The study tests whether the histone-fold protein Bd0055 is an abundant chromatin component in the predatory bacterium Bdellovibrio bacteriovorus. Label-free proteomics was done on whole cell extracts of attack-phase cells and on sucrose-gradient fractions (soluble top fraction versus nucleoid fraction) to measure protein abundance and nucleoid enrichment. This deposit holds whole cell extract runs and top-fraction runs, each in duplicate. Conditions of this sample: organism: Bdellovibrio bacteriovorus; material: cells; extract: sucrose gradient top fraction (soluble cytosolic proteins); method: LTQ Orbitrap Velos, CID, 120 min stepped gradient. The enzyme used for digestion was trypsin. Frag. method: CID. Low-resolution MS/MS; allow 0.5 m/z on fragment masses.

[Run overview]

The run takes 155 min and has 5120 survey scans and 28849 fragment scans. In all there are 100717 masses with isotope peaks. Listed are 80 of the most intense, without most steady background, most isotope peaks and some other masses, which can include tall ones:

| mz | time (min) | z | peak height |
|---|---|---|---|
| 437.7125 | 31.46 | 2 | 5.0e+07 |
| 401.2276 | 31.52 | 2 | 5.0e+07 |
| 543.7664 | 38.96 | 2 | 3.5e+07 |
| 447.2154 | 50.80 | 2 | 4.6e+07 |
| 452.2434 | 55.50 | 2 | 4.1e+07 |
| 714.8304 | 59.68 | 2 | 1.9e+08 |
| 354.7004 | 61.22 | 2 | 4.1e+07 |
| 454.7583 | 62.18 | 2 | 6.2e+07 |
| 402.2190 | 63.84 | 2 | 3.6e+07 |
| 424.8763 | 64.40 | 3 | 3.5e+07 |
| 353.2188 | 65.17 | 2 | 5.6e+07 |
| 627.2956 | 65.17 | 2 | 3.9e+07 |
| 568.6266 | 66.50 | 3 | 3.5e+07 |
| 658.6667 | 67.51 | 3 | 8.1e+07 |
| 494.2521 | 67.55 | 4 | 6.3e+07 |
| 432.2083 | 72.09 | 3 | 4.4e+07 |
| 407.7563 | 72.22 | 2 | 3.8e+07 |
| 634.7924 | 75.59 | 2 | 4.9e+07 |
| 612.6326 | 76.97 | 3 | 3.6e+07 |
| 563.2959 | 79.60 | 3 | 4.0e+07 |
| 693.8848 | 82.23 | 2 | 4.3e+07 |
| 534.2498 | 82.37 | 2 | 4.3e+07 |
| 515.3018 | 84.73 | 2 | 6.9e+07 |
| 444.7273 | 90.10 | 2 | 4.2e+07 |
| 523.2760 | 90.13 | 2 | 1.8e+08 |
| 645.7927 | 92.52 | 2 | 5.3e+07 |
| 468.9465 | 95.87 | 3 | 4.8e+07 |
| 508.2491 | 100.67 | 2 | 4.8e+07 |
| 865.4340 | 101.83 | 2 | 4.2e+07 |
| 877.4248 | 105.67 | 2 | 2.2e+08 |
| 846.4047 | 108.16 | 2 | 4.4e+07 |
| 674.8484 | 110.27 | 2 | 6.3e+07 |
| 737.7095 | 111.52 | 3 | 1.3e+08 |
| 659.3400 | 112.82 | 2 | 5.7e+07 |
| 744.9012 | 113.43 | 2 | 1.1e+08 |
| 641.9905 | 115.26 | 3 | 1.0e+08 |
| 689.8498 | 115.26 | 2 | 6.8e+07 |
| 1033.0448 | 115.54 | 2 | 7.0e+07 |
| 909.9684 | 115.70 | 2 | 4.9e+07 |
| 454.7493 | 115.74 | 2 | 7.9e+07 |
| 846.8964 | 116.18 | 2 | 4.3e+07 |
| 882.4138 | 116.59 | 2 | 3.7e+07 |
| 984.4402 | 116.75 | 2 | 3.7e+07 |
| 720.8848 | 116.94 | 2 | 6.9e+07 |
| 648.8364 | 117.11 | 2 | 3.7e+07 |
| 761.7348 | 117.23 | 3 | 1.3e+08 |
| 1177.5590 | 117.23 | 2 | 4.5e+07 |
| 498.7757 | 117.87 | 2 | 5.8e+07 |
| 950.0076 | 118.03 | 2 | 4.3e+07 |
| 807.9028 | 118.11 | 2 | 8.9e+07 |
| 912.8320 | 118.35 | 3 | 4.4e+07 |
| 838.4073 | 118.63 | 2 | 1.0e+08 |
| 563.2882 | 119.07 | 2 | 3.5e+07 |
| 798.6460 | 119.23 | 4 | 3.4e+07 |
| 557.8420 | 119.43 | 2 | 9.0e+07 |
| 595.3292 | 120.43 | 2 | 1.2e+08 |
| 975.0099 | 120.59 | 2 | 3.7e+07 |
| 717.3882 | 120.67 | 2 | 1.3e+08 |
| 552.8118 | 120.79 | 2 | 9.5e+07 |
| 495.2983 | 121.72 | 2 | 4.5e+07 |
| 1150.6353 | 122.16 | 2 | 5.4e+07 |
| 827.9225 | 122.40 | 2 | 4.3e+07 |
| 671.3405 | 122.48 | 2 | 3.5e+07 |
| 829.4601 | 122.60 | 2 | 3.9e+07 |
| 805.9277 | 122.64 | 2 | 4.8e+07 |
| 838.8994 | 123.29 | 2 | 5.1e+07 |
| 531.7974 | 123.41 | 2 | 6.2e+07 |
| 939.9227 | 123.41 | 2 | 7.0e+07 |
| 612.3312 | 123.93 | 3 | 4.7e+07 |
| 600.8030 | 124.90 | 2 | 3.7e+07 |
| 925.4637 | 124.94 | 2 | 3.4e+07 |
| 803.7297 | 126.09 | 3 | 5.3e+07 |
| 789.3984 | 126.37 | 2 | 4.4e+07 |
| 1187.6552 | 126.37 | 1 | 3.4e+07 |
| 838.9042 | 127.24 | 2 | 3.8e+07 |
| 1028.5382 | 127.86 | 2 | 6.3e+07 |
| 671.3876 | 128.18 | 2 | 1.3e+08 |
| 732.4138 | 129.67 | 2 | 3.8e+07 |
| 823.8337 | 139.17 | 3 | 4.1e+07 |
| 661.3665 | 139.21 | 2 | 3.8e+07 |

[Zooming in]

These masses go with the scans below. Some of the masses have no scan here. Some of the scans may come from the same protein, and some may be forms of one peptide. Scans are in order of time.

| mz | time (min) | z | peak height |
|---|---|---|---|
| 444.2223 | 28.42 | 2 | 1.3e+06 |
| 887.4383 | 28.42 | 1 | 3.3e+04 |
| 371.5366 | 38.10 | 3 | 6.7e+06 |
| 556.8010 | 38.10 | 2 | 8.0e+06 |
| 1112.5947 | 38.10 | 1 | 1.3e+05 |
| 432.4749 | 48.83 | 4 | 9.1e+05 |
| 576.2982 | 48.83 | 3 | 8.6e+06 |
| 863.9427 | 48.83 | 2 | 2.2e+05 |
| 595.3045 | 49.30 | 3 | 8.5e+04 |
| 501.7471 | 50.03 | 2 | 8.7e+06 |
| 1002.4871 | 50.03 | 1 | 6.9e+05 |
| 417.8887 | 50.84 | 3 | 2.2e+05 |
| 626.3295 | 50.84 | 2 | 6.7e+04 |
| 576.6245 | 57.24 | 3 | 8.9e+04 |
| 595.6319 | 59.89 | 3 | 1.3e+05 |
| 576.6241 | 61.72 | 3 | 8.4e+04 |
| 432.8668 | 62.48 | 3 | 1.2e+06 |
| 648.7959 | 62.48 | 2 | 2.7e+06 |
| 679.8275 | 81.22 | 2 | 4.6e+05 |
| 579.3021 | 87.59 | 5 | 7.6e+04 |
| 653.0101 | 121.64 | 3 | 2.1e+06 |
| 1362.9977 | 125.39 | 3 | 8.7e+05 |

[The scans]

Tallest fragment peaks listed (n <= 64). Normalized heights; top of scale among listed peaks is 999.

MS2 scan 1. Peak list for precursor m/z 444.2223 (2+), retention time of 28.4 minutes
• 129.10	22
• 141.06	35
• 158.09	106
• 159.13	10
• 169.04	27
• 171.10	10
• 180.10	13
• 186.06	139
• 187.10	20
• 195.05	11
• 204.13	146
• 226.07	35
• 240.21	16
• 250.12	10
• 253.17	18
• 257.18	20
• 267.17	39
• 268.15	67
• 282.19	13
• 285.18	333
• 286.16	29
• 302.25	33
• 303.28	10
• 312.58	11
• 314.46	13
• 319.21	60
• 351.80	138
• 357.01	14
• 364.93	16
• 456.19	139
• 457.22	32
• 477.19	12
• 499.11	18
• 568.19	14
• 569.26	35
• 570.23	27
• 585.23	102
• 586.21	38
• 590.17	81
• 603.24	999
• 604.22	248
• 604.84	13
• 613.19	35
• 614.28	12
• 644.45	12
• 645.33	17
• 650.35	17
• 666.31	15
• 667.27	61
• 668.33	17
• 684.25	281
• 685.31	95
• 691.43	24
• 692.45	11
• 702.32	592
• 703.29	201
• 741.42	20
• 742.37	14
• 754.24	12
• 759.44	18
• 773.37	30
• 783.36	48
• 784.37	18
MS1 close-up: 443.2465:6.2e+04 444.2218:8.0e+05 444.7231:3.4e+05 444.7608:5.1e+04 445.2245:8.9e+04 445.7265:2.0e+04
Proposed sequence: NAVFHDGK
Chance of being right: 99%
From: ABC-type Dipeptide transport protein, periplasmic (dppA, Q6MQU9)
Explained peaks: 204.13 is y(2) +GK; 319.21 is y(3) +D; 456.19 is y(4) +H; 603.24 is y(5) +F; 702.32 is y(6) +V; 351.80 is y(6)^2; 773.37 is y(7) +A; 186.06 is b(2) +NA; 285.18 is b(3) +V; 569.26 is b(5) +FH; 684.25 is b(6) +D; 741.42 is b(7) +G; 129.10 is y(1)-18; 585.23 is y(5)-18; 169.04 is b(2)-17; 267.17 is b(3)-18; 268.15 is b(3)-17; 667.27 is b(6)-17; 158.09 is a(2); 457.22 is y(4) M+1; 604.22 is y(5) M+1; 668.33 is b(6)-17 M+1; 703.29 is y(6) M+1

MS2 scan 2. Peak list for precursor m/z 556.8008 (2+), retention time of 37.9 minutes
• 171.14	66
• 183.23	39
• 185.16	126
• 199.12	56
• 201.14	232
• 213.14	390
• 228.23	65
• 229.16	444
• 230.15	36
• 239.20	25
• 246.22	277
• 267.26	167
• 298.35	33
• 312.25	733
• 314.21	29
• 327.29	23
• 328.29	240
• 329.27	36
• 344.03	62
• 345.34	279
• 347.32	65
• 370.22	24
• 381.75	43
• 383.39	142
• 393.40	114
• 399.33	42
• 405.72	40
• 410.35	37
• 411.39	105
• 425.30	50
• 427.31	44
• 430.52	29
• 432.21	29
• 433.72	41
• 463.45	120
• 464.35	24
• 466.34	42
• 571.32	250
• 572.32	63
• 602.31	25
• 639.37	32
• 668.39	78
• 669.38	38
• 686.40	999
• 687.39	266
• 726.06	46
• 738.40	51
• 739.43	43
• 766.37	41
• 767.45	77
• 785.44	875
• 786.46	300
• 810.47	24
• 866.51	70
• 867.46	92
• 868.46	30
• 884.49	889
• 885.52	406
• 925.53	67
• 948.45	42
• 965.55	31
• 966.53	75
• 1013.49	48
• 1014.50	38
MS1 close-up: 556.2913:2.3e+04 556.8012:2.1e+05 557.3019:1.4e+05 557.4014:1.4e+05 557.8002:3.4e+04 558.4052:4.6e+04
Proposed sequence: VEVVDSHTVK
Chance of being right: 99%
From: ABC-type Dipeptide transport protein, periplasmic (dppA, Q6MQU9)
Explained peaks: 246.22 is y(2) +VK; 347.32 is y(3) +T; 571.32 is y(5) +SH; 686.40 is y(6) +D; 785.44 is y(7) +V; 393.40 is y(7)^2; 884.49 is y(8) +V; 1013.49 is y(9) +E; 229.16 is b(2) +VE; 328.29 is b(3) +V; 427.31 is b(4) +V; 766.37 is b(7) +DSH; 867.46 is b(8) +T; 966.53 is b(9) +V; 228.23 is y(2)-18; 466.34 is y(4)-18; 668.39 is y(6)-18; 767.45 is y(7)-18; 866.51 is y(8)-18; 948.45 is b(9)-18; 201.14 is a(2); 399.33 is a(4); 738.40 is a(7); 572.32 is y(5) M+1; 687.39 is y(6) M+1; 786.46 is y(7) M+1; 868.46 is b(8) M+1; 885.52 is y(8) M+1; 1014.50 is y(9) M+1

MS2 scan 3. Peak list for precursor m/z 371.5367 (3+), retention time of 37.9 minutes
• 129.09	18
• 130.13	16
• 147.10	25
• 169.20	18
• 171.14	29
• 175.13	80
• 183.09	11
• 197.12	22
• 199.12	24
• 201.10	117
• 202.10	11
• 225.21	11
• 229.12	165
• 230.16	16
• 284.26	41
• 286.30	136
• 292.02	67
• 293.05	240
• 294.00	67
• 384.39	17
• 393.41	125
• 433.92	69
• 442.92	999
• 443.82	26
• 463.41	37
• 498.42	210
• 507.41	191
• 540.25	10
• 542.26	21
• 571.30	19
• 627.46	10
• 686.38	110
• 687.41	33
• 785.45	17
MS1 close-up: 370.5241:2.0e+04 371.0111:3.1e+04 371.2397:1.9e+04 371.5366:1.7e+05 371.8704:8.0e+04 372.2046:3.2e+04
Same neutral mass as scan 2, at another charge and at about the same time. Shared peaks include that scan's b(2), y(5), y(6), y(7) and y(7)^2.
Proposed sequence: VEVVDSHTVK
Chance of being right: 99%
From: ABC-type Dipeptide transport protein, periplasmic (dppA, Q6MQU9)
Explained peaks: 147.10 is y(1) +K; 571.30 is y(5); 286.30 is y(5)^2; 686.38 is y(6) +D; 785.45 is y(7) +V; 393.41 is y(7)^2; 442.92 is y(8)^2 +V; 507.41 is y(9)^2 +E; 229.12 is b(2) +VE; 542.26 is b(5) +VVD; 433.92 is y(8)-18^2; 498.42 is y(9)-18^2; 201.10 is a(2); 687.41 is y(6) M+1

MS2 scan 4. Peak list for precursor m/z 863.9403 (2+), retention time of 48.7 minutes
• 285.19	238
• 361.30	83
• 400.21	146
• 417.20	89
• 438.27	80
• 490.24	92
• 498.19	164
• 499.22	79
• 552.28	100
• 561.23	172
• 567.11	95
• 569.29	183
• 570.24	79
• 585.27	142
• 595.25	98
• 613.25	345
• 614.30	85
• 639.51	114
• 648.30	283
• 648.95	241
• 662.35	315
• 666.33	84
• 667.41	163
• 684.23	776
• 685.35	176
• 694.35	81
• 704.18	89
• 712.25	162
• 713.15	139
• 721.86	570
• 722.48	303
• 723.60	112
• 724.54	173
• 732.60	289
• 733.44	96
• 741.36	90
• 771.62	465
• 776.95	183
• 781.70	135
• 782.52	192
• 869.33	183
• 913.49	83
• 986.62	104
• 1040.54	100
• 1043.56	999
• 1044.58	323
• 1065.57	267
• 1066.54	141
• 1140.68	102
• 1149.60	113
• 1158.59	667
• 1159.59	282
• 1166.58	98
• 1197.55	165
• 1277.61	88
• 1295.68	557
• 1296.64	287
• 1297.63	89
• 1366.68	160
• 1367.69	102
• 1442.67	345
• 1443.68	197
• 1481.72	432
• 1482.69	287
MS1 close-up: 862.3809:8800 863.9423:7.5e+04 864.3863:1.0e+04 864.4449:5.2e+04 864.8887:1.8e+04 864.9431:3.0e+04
Compared with scan 1, the neutral mass is about 839.44 Da heavier. Shared peaks include scan 1's b(3), b(5), b(6) and b(7). Shifted by that mass, divided by the ion's charge: that scan's y(2) to 1043.56 (y(10) here), y(3) to 1158.59 (y(11) here), y(4) to 1295.68 (y(12) here), y(5) to 1442.67 (y(13) here), y(6)^2 to 771.62 (y(14)^2 here).
Proposed sequence: NAVFHDGKPVTAEDVK
Chance of being right: 99%
From: ABC-type Dipeptide transport protein, periplasmic (dppA, Q6MQU9)
Explained peaks: 361.30 is y(3) +DVK; 490.24 is y(4) +E; 561.23 is y(5) +A; 662.35 is y(6) +T; 986.62 is y(9) +KPV; 1043.56 is y(10) +G; 1158.59 is y(11) +D; 1295.68 is y(12) +H; 648.30 is y(12)^2; 1442.67 is y(13) +F; 721.86 is y(13)^2; 771.62 is y(14)^2 +V; 285.19 is b(3) +NAV; 569.29 is b(5) +FH; 684.23 is b(6) +D; 741.36 is b(7) +G; 869.33 is b(8) +K; 1065.57 is b(10) +PV; 1166.58 is b(11) +T; 1366.68 is b(13) +AE; 1481.72 is b(14) +D; 1277.61 is y(12)-18; 552.28 is b(5)-17; 666.33 is b(6)-18; 667.41 is b(6)-17; 1149.60 is b(11)-17; 570.24 is b(5) M+1; 685.35 is b(6) M+1; 1044.58 is y(10) M+1; 1066.54 is b(10) M+1; 1159.59 is y(11) M+1; 1296.64 is y(12) M+1; 1367.69 is b(13) M+1; 1443.68 is y(13) M+1; 1482.69 is b(14) M+1

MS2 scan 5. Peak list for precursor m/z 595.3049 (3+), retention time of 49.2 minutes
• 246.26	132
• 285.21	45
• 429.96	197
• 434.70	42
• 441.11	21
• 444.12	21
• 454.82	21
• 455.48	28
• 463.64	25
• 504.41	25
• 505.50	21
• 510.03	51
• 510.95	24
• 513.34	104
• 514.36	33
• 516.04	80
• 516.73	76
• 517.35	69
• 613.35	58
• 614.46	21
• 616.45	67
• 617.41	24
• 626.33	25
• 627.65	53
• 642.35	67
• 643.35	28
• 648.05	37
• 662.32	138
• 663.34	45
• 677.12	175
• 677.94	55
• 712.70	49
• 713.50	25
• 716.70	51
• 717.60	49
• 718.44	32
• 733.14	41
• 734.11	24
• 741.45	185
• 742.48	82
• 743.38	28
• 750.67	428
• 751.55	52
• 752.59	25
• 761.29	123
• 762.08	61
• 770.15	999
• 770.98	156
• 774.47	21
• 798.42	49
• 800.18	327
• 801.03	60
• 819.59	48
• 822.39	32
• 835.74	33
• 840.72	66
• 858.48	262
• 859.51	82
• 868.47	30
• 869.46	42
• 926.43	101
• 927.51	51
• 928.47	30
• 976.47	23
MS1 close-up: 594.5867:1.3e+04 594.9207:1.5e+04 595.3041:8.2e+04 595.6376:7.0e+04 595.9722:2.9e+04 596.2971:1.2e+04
Relative to scan 4, the neutral mass is about 57.03 Da heavier. Shared peaks include scan 4's b(3) and y(6). Shifted by that mass, divided by the ion's charge: that scan's b(5) to 626.33, b(7) to 798.42, b(8) to 926.43, y(12)^2 to 677.12, y(13)^2 to 750.67.
Proposed sequence: NAVFH[Carbamidomethyl]DGKPVTAEDVK
Chance of being right: 60%
Also possible: NAVFHDGK[Carbamidomethyl]PVTAEDVK, 10%
The site of the modification is ambiguous.
From: ABC-type Dipeptide transport protein, periplasmic (dppA, Q6MQU9), if the peptide is right
Explained peaks (best match): 246.26 is y(2) +VK; 662.32 is y(6); 858.48 is y(8) +PV; 429.96 is y(8)^2; 677.12 is y(12)^2; 750.67 is y(13)^2 +F; 800.18 is y(14)^2 +V; 285.21 is b(3) +NAV; 626.33 is b(5) +FH[Carbamidomethyl]; 798.42 is b(7) +DG; 926.43 is b(8) +K; 770.15 is b(14)^2; 513.34 is y(10)-18^2; 741.45 is b(6) or y(13)-18^2; 663.34 is y(6) M+1; 859.51 is y(8) M+1; 927.51 is b(8) M+1

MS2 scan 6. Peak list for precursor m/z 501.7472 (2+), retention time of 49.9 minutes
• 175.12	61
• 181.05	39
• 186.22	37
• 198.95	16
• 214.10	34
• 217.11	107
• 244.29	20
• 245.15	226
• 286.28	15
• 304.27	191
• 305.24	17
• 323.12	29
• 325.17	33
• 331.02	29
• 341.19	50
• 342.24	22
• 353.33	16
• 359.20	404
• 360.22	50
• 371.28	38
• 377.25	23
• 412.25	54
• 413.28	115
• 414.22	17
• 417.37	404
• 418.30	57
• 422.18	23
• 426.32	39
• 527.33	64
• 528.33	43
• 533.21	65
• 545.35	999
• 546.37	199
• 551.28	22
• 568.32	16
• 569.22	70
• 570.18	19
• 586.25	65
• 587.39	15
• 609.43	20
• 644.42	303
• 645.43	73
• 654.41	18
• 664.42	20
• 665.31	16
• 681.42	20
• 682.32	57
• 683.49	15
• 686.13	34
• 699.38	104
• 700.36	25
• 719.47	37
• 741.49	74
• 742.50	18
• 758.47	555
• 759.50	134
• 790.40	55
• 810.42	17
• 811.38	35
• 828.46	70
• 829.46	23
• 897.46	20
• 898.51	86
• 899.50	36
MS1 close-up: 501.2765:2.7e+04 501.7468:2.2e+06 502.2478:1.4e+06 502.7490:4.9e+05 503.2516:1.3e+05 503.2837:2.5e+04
Proposed sequence: DENVQLER
Chance of being right: 99%
From: ABC-type Dipeptide transport protein, periplasmic (dppA, Q6MQU9)
Explained peaks: 175.12 is y(1) +R; 304.27 is y(2) +E; 417.37 is y(3) +L; 545.35 is y(4) +Q; 644.42 is y(5) +V; 758.47 is y(6) +N; 245.15 is b(2) +DE; 359.20 is b(3) +N; 586.25 is b(5) +VQ; 699.38 is b(6) +L; 828.46 is b(7) +E; 527.33 is y(4)-18; 741.49 is y(6)-17; 341.19 is b(3)-18; 568.32 is b(5)-18; 569.22 is b(5)-17; 681.42 is b(6)-18; 682.32 is b(6)-17; 810.42 is b(7)-18; 811.38 is b(7)-17; 217.11 is a(2); 360.22 is b(3) M+1; 418.30 is y(3) M+1; 546.37 is y(4) M+1; 570.18 is b(5)-17 M+1; 587.39 is b(5) M+1; 645.43 is y(5) M+1; 683.49 is b(6)-17 M+1; 700.36 is b(6) M+1; 742.50 is y(6)-17 M+1; 759.50 is y(6) M+1; 829.46 is b(7) M+1

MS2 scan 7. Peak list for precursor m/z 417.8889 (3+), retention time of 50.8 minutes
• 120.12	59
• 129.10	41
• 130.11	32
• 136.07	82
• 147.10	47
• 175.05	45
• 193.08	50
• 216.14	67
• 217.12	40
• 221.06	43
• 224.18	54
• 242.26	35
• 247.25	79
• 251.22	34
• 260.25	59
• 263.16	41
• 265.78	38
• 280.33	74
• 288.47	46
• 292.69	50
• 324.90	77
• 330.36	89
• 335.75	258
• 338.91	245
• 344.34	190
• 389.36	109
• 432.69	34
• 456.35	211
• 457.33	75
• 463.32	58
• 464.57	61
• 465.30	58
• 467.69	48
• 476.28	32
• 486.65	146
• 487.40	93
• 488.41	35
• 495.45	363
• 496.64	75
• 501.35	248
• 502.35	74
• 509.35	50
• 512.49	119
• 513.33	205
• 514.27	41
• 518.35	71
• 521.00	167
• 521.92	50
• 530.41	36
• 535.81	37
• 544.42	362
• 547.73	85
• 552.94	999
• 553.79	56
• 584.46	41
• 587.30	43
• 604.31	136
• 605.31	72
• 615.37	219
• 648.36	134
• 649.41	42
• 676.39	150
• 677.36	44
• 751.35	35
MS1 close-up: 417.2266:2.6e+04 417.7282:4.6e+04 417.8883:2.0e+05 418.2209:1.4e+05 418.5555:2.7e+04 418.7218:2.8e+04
Proposed sequence: FDRGQM[Oxidation]IQLK
Chance of being right: 99%
From: ABC-type Dipeptide transport protein, periplasmic (dppA, Q6MQU9)
Explained peaks: 147.10 is y(1) +K; 260.25 is y(2) +L; 501.35 is y(4) +IQ; 648.36 is y(5) +M[Oxidation]; 495.45 is y(8)^2 +RGQ; 552.94 is y(9)^2 +D; 263.16 is b(2) +FD; 476.28 is b(4) +RG; 604.31 is b(5) +Q; 751.35 is b(6) +M[Oxidation]; 502.35 is y(4) M+1; 605.31 is b(5) M+1; 649.41 is y(5) M+1

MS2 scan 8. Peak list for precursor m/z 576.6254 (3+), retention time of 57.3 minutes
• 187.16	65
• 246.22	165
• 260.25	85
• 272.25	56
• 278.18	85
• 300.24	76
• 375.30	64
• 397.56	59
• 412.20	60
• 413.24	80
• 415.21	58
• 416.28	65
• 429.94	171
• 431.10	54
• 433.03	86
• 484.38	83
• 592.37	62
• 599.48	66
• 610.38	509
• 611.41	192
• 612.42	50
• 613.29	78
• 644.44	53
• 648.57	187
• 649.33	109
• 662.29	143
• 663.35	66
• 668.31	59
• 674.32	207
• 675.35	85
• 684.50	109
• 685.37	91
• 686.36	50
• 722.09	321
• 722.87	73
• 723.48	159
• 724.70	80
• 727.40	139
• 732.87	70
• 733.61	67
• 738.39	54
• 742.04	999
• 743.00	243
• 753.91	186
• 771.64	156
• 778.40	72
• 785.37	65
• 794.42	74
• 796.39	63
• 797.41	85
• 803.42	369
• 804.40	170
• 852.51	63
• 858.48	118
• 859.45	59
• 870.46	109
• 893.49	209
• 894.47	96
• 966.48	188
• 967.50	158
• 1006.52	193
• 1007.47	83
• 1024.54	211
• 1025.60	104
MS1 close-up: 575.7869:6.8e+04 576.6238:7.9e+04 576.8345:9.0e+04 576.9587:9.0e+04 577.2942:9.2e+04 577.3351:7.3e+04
Compared with scan 4, the neutral mass is about 0.99 Da heavier. The peaks in common include that scan's y(6), y(12)^2, y(13)^2 and y(14)^2.
Proposed sequence: N[Deamidated]AVFHDGKPVTAEDVK
Chance of being right: 95%
From: ABC-type Dipeptide transport protein, periplasmic (dppA, Q6MQU9)
Explained peaks: 246.22 is y(2) +VK; 662.29 is y(6); 858.48 is y(8) +PV; 429.94 is y(8)^2; 648.57 is y(12)^2; 722.09 is y(13)^2 +F; 771.64 is y(14)^2 +V; 187.16 is b(2) +N[Deamidated]A; 870.46 is b(8); 484.38 is b(9)^2 +P; 684.50 is b(13)^2; 742.04 is b(14)^2 +D; 644.44 is y(6)-18; 415.21 is b(4)-18; 416.28 is b(4)-17; 668.31 is b(6)-17; 852.51 is b(8)-18; 732.87 is b(14)-18^2; 663.35 is y(6) M+1; 859.45 is y(8) M+1

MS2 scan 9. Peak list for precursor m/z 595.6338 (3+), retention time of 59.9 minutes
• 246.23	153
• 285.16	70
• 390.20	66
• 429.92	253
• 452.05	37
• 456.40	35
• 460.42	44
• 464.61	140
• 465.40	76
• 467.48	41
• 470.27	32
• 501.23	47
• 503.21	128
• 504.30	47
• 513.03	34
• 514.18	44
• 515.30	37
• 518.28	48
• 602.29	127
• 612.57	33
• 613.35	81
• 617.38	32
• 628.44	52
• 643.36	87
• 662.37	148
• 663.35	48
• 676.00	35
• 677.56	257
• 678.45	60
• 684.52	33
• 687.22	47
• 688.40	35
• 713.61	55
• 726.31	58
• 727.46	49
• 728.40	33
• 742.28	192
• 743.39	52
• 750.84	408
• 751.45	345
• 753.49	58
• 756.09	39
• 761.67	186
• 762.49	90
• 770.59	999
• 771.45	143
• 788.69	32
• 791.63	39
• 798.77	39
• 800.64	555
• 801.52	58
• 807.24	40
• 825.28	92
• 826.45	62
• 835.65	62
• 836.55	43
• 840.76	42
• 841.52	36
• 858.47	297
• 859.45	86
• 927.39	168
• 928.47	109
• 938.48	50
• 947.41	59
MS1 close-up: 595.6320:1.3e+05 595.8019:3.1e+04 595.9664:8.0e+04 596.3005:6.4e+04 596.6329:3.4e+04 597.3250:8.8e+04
Relative to scan 4, this peptide measures about 58.01 Da heavier. Recurring here: scan 4's b(3) and y(6). Moved by the same mass, divided by the ion's charge: that scan's b(8) to 927.39, y(12)^2 to 677.56, y(13)^2 to 750.84, y(14)^2 to 800.64.
Proposed sequence: NAVFHDGK[Carboxymethyl]PVTAEDVK
Chance of being right: 65%
From: ABC-type Dipeptide transport protein, periplasmic (dppA, Q6MQU9), if the peptide is right
Explained peaks: 246.23 is y(2) +VK; 662.37 is y(6); 858.47 is y(8) +PV; 429.92 is y(8)^2; 677.56 is y(12)^2; 750.84 is y(13)^2 +F; 800.64 is y(14)^2 +V; 285.16 is b(3) +NAV; 927.39 is b(8); 464.61 is b(8)^2; 770.59 is b(14)^2; 663.35 is y(6) M+1; 859.45 is y(8) M+1; 928.47 is b(8) M+1

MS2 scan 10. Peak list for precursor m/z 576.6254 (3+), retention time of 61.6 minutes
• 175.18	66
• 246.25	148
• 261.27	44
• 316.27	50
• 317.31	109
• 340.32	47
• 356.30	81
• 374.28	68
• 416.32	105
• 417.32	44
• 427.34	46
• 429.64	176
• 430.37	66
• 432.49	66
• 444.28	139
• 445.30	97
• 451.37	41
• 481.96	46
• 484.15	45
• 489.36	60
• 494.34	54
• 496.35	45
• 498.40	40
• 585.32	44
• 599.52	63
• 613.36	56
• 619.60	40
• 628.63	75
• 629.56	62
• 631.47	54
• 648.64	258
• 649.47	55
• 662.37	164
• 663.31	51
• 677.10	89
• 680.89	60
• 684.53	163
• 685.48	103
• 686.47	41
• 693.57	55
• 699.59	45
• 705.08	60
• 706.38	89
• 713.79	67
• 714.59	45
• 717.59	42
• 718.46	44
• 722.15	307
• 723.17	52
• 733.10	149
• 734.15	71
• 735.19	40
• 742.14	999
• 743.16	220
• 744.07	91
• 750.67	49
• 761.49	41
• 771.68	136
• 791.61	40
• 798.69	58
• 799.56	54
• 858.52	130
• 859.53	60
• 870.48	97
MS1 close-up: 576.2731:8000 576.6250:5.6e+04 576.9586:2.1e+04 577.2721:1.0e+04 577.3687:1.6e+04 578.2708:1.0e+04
Same precursor as scan 8, but 4 min later. Recurring here: that scan's b(14)^2, y(2), y(6), y(8), y(8)^2, y(12)^2, y(13)^2 and y(14)^2.
Proposed sequence: N[Deamidated]AVFHDGKPVTAEDVK
Chance of being right: 70%
From: ABC-type Dipeptide transport protein, periplasmic (dppA, Q6MQU9), if the peptide is right
Explained peaks: 246.25 is y(2) +VK; 662.37 is y(6); 761.49 is y(7) +V; 858.52 is y(8) +P; 429.64 is y(8)^2; 648.64 is y(12)^2; 722.15 is y(13)^2 +F; 771.68 is y(14)^2 +V; 870.48 is b(8); 356.30 is b(10)^3 +PV; 684.53 is b(13)^2 +TAE; 742.14 is b(14)^2 +D; 791.61 is b(15)^2 +V; 416.32 is b(4)-17; 733.10 is b(14)-18^2; 663.31 is y(6) M+1; 859.53 is y(8) M+1

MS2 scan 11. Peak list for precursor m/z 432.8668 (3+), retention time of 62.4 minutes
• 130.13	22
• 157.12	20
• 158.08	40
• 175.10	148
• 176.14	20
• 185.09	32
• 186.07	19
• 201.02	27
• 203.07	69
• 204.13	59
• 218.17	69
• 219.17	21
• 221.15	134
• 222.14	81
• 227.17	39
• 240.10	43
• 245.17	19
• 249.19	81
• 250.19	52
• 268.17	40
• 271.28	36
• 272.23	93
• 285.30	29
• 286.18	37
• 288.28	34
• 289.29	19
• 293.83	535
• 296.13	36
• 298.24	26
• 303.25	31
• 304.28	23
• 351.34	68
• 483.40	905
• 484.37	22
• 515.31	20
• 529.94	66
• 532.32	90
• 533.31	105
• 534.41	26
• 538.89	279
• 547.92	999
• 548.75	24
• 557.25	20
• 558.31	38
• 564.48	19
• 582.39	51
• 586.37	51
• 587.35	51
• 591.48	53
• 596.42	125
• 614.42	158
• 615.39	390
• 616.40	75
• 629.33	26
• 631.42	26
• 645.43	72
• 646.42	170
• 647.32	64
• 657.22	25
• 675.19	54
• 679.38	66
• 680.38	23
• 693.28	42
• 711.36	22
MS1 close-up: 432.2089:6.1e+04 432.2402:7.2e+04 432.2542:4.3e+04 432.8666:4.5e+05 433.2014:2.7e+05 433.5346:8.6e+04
Proposed sequence: DSETYDWKPR
Chance of being right: 98%
From: ABC-type Dipeptide transport protein, periplasmic (dppA, Q6MQU9)
Explained peaks: 175.10 is y(1) +R; 272.23 is y(2) +P; 586.37 is y(4) +WK; 293.83 is y(4)^2; 351.34 is y(5)^2 +D; 483.40 is y(7)^2 +TY; 547.92 is y(8)^2 +E; 203.07 is b(2) +DS; 596.42 is b(5) +ETY; 711.36 is b(6) +D; 538.89 is y(8)-18^2; 185.09 is b(2)-18

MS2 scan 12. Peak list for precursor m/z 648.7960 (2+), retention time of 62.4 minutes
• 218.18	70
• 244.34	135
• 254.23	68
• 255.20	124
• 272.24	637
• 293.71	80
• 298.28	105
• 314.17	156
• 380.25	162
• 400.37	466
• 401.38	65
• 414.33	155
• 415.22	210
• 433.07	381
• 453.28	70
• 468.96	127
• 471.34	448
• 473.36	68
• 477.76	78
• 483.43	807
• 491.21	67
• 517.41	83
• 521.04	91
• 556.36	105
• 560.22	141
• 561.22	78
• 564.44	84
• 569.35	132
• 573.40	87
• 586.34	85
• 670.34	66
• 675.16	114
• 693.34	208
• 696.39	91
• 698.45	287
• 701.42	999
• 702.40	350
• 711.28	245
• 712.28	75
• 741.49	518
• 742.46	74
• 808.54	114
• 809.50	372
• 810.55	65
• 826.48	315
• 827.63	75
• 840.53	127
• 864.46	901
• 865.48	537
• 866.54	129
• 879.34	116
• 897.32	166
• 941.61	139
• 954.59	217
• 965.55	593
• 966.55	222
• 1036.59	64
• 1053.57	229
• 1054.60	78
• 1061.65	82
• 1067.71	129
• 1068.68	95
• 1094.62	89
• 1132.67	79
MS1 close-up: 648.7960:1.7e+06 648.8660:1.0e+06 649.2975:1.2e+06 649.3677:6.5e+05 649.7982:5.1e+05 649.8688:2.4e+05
The same neutral mass as scan 11, at another charge and at about the same time. Recurring here: scan 11's b(6), y(2), y(4) and y(7)^2.
Proposed sequence: DSETYDWKPR
Chance of being right: 99%
From: ABC-type Dipeptide transport protein, periplasmic (dppA, Q6MQU9)
Explained peaks: 272.24 is y(2) +PR; 400.37 is y(3) +K; 586.34 is y(4) +W; 701.42 is y(5) +D; 864.46 is y(6) +Y; 965.55 is y(7) +T; 483.43 is y(7)^2; 1094.62 is y(8) +E; 711.28 is b(6); 897.32 is b(7) +W; 254.23 is y(2)-18; 255.20 is y(2)-17; 569.35 is y(4)-17; 314.17 is b(3)-18; 415.22 is b(4)-18; 693.34 is b(6)-18; 879.34 is b(7)-18; 433.07 is b(4) or y(6)^2; 401.38 is y(3) M+1; 702.40 is y(5) M+1; 712.28 is b(6) M+1; 865.48 is y(6) M+1; 966.55 is y(7) M+1

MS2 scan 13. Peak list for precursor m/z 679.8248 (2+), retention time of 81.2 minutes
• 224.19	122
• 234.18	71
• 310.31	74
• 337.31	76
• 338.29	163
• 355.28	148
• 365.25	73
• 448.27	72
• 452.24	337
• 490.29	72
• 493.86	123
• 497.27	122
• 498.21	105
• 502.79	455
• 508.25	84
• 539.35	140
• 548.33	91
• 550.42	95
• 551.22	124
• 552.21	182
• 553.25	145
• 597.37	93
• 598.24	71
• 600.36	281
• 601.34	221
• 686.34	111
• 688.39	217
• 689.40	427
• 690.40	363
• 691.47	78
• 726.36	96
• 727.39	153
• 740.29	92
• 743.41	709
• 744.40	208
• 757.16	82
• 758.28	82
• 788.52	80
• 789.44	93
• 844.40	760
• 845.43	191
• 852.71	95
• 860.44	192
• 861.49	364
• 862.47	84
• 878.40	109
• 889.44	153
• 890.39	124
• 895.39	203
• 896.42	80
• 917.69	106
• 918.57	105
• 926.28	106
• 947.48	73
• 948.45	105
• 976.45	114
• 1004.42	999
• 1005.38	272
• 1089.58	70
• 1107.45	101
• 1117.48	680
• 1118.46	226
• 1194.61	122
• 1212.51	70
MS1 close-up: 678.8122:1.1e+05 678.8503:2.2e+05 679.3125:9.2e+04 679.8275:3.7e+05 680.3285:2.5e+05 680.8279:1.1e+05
Proposed sequence: QLIC[Carbamidomethyl]TGAYSMSK
Chance of being right: 99%
From: ABC-type Dipeptide transport protein, periplasmic (dppA, Q6MQU9)
Explained peaks: 234.18 is y(2) +SK; 365.25 is y(3) +M; 452.24 is y(4) +S; 686.34 is y(6) +AY; 743.41 is y(7) +G; 844.40 is y(8) +T; 1004.42 is y(9) +C[Carbamidomethyl]; 502.79 is y(9)^2; 1117.48 is y(10) +I; 355.28 is b(3) +QLI; 224.19 is b(2)-18; 337.31 is b(3)-18; 338.29 is b(3)-17; 497.27 is b(4)-18; 727.39 is b(7)-17; 889.44 is b(8)-18; 976.45 is b(9)-18; 1107.45 is b(10)-18; 1194.61 is b(11)-18; 726.36 is b(7)-18 or y(7)-17; 845.43 is y(8) M+1; 1005.38 is y(9) M+1; 1118.46 is y(10) M+1

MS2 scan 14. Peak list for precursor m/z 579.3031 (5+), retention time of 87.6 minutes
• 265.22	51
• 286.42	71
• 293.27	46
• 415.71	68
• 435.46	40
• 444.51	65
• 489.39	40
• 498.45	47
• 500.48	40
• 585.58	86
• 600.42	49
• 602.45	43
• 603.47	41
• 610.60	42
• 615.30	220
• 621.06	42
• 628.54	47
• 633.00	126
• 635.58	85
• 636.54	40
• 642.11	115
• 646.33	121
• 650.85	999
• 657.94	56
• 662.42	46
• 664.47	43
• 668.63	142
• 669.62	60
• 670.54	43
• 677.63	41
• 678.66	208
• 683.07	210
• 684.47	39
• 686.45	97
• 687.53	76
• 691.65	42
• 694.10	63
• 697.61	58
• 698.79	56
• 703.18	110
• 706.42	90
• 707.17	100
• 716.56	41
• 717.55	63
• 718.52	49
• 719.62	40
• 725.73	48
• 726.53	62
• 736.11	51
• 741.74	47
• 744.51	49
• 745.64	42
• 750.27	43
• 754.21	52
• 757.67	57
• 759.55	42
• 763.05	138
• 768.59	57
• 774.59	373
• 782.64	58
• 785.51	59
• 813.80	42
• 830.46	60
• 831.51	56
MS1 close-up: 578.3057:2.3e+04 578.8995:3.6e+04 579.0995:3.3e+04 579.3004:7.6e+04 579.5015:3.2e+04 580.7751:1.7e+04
Proposed sequence: YEAAHLRPYYEGLSKVEVVDSHTVK selected as M+2
Chance of being right: 99%
From: ABC-type Dipeptide transport protein, periplasmic (dppA, Q6MQU9)
Explained peaks: 686.45 is y(6); 785.51 is y(7) +V; 633.00 is b(10)^2

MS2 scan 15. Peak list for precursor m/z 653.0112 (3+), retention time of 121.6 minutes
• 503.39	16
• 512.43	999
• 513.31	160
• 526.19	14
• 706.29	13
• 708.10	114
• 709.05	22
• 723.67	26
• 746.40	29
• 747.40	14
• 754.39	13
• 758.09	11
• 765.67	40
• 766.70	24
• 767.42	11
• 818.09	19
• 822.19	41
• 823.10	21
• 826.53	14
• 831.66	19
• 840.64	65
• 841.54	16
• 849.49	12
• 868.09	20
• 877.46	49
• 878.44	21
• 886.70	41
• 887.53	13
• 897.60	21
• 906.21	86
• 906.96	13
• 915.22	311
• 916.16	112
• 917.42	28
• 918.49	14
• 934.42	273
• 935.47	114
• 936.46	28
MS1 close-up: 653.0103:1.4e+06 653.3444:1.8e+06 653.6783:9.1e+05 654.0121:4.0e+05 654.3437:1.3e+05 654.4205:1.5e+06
Proposed sequence: KGELDYLDLRIESFMK
Chance of being right: 90%
Also possible: KGELDYIDLRIEAFM[Oxidation]K, 5%
More than one sequence is compatible with the scan.
From: ABC-type Dipeptide transport protein, periplasmic (dppA, Q6MQU9)
Explained peaks (best match): 708.10 is y(11)^2; 765.67 is y(12)^2 +D; 822.19 is y(13)^2 +L; 886.70 is y(14)^2 +E; 915.22 is y(15)^2 +G; 934.42 is b(8); 723.67 is b(12)^2; 840.64 is b(14)^2 +SF; 917.42 is b(8)-17; 512.43 is y(8)^2 or y(4); 906.21 is b(15)^2 or y(15)-18^2; 918.49 is b(8)-17 M+1; 935.47 is b(8) M+1

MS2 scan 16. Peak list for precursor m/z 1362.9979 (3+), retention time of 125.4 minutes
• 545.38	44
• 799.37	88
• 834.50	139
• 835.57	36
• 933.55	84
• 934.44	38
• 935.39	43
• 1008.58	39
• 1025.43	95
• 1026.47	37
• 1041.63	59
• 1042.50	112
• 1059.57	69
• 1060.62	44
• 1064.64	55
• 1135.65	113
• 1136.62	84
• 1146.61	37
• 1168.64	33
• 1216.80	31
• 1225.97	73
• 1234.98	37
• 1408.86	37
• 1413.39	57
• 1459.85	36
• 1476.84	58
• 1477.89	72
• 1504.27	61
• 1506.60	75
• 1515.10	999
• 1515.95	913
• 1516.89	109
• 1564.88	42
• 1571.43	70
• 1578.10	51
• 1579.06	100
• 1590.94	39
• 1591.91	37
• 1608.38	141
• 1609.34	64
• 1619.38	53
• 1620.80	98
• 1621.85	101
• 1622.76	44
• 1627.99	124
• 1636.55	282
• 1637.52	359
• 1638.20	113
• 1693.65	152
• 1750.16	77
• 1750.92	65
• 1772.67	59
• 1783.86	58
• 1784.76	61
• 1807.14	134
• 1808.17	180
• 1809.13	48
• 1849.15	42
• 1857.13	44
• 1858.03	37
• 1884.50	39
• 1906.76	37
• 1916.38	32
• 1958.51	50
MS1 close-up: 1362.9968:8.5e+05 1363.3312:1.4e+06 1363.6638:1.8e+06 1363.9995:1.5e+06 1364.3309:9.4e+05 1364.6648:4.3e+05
Proposed sequence: GGNFVNNLGGEPPTVHPITSTDVYGSNVQAMVC[Carbamidomethyl]EGLLSR
Chance of being right: 90%
From: ABC-type Dipeptide transport protein, periplasmic (dppA, Q6MQU9)
Explained peaks: 545.38 is y(5); 834.50 is y(7) +C[Carbamidomethyl]E; 933.55 is y(8) +V; 1064.64 is y(9) +M; 1135.65 is y(10) +A; 1620.80 is y(15); 1515.10 is y(28)^2; 1579.06 is y(29)^2 +E; 1636.55 is y(31)^2 +GG; 1750.16 is y(33)^2 +NL; 1807.14 is y(34)^2 +N; 1059.57 is b(11); 1590.94 is b(16); 1578.10 is b(31)^2; 1459.85 is y(13)-17; 1408.86 is y(26)-18^2; 799.37 is b(8)-17; 1042.50 is b(11)-17; 835.57 is y(7) M+1; 934.44 is y(8) M+1; 1060.62 is b(11) M+1; 1136.62 is y(10) M+1; 1591.91 is b(16) M+1; 1621.85 is y(15) M+1

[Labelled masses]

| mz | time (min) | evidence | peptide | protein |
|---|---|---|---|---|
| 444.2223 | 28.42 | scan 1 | NAVFHDGK | dppA |
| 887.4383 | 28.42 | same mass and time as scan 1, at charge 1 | NAVFHDGK | dppA |
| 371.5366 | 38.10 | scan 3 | VEVVDSHTVK | dppA |
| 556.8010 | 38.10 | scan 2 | VEVVDSHTVK | dppA |
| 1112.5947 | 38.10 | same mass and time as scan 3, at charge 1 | VEVVDSHTVK | dppA |
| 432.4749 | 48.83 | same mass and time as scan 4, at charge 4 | NAVFHDGKPVTAEDVK | dppA |
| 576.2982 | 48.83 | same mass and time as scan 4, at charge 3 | NAVFHDGKPVTAEDVK | dppA |
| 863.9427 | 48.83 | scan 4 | NAVFHDGKPVTAEDVK | dppA |
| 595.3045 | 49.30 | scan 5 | NAVFH[Carbamidomethyl]DGKPVTAEDVK (uncertain) | dppA, if the peptide is right |
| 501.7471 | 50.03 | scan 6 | DENVQLER | dppA |
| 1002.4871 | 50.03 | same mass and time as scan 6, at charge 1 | DENVQLER | dppA |
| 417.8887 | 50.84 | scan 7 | FDRGQM[Oxidation]IQLK | dppA |
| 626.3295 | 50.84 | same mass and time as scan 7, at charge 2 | FDRGQM[Oxidation]IQLK | dppA |
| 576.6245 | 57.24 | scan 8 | N[Deamidated]AVFHDGKPVTAEDVK | dppA |
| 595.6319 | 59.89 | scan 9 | NAVFHDGK[Carboxymethyl]PVTAEDVK (uncertain) | dppA, if the peptide is right |
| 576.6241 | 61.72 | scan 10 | N[Deamidated]AVFHDGKPVTAEDVK (uncertain) | dppA, if the peptide is right |
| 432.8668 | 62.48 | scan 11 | DSETYDWKPR | dppA |
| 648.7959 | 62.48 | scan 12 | DSETYDWKPR | dppA |
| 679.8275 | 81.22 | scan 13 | QLIC[Carbamidomethyl]TGAYSMSK | dppA |
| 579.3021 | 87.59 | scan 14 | YEAAHLRPYYEGLSKVEVVDSHTVK selected as M+2 | dppA |
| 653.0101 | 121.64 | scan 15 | KGELDYLDLRIESFMK | dppA |
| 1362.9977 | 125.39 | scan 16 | GGNFVNNLGGEPPTVHPITSTDVYGSNVQAMVC[Carbamidomethyl]EGLLSR | dppA |

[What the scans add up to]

- Scans 1, 2, 3, 4, 6, 7, 8, 11, 12, 13, 14, 15 and 16: 10 peptides of ABC-type Dipeptide transport protein, periplasmic (dppA, Q6MQU9). These scans cover residues 31-79, 100-115, 126-150, 187-208, 237-244 and 247-262 of its 540 residues. Scans 5, 9 and 10 may belong here too.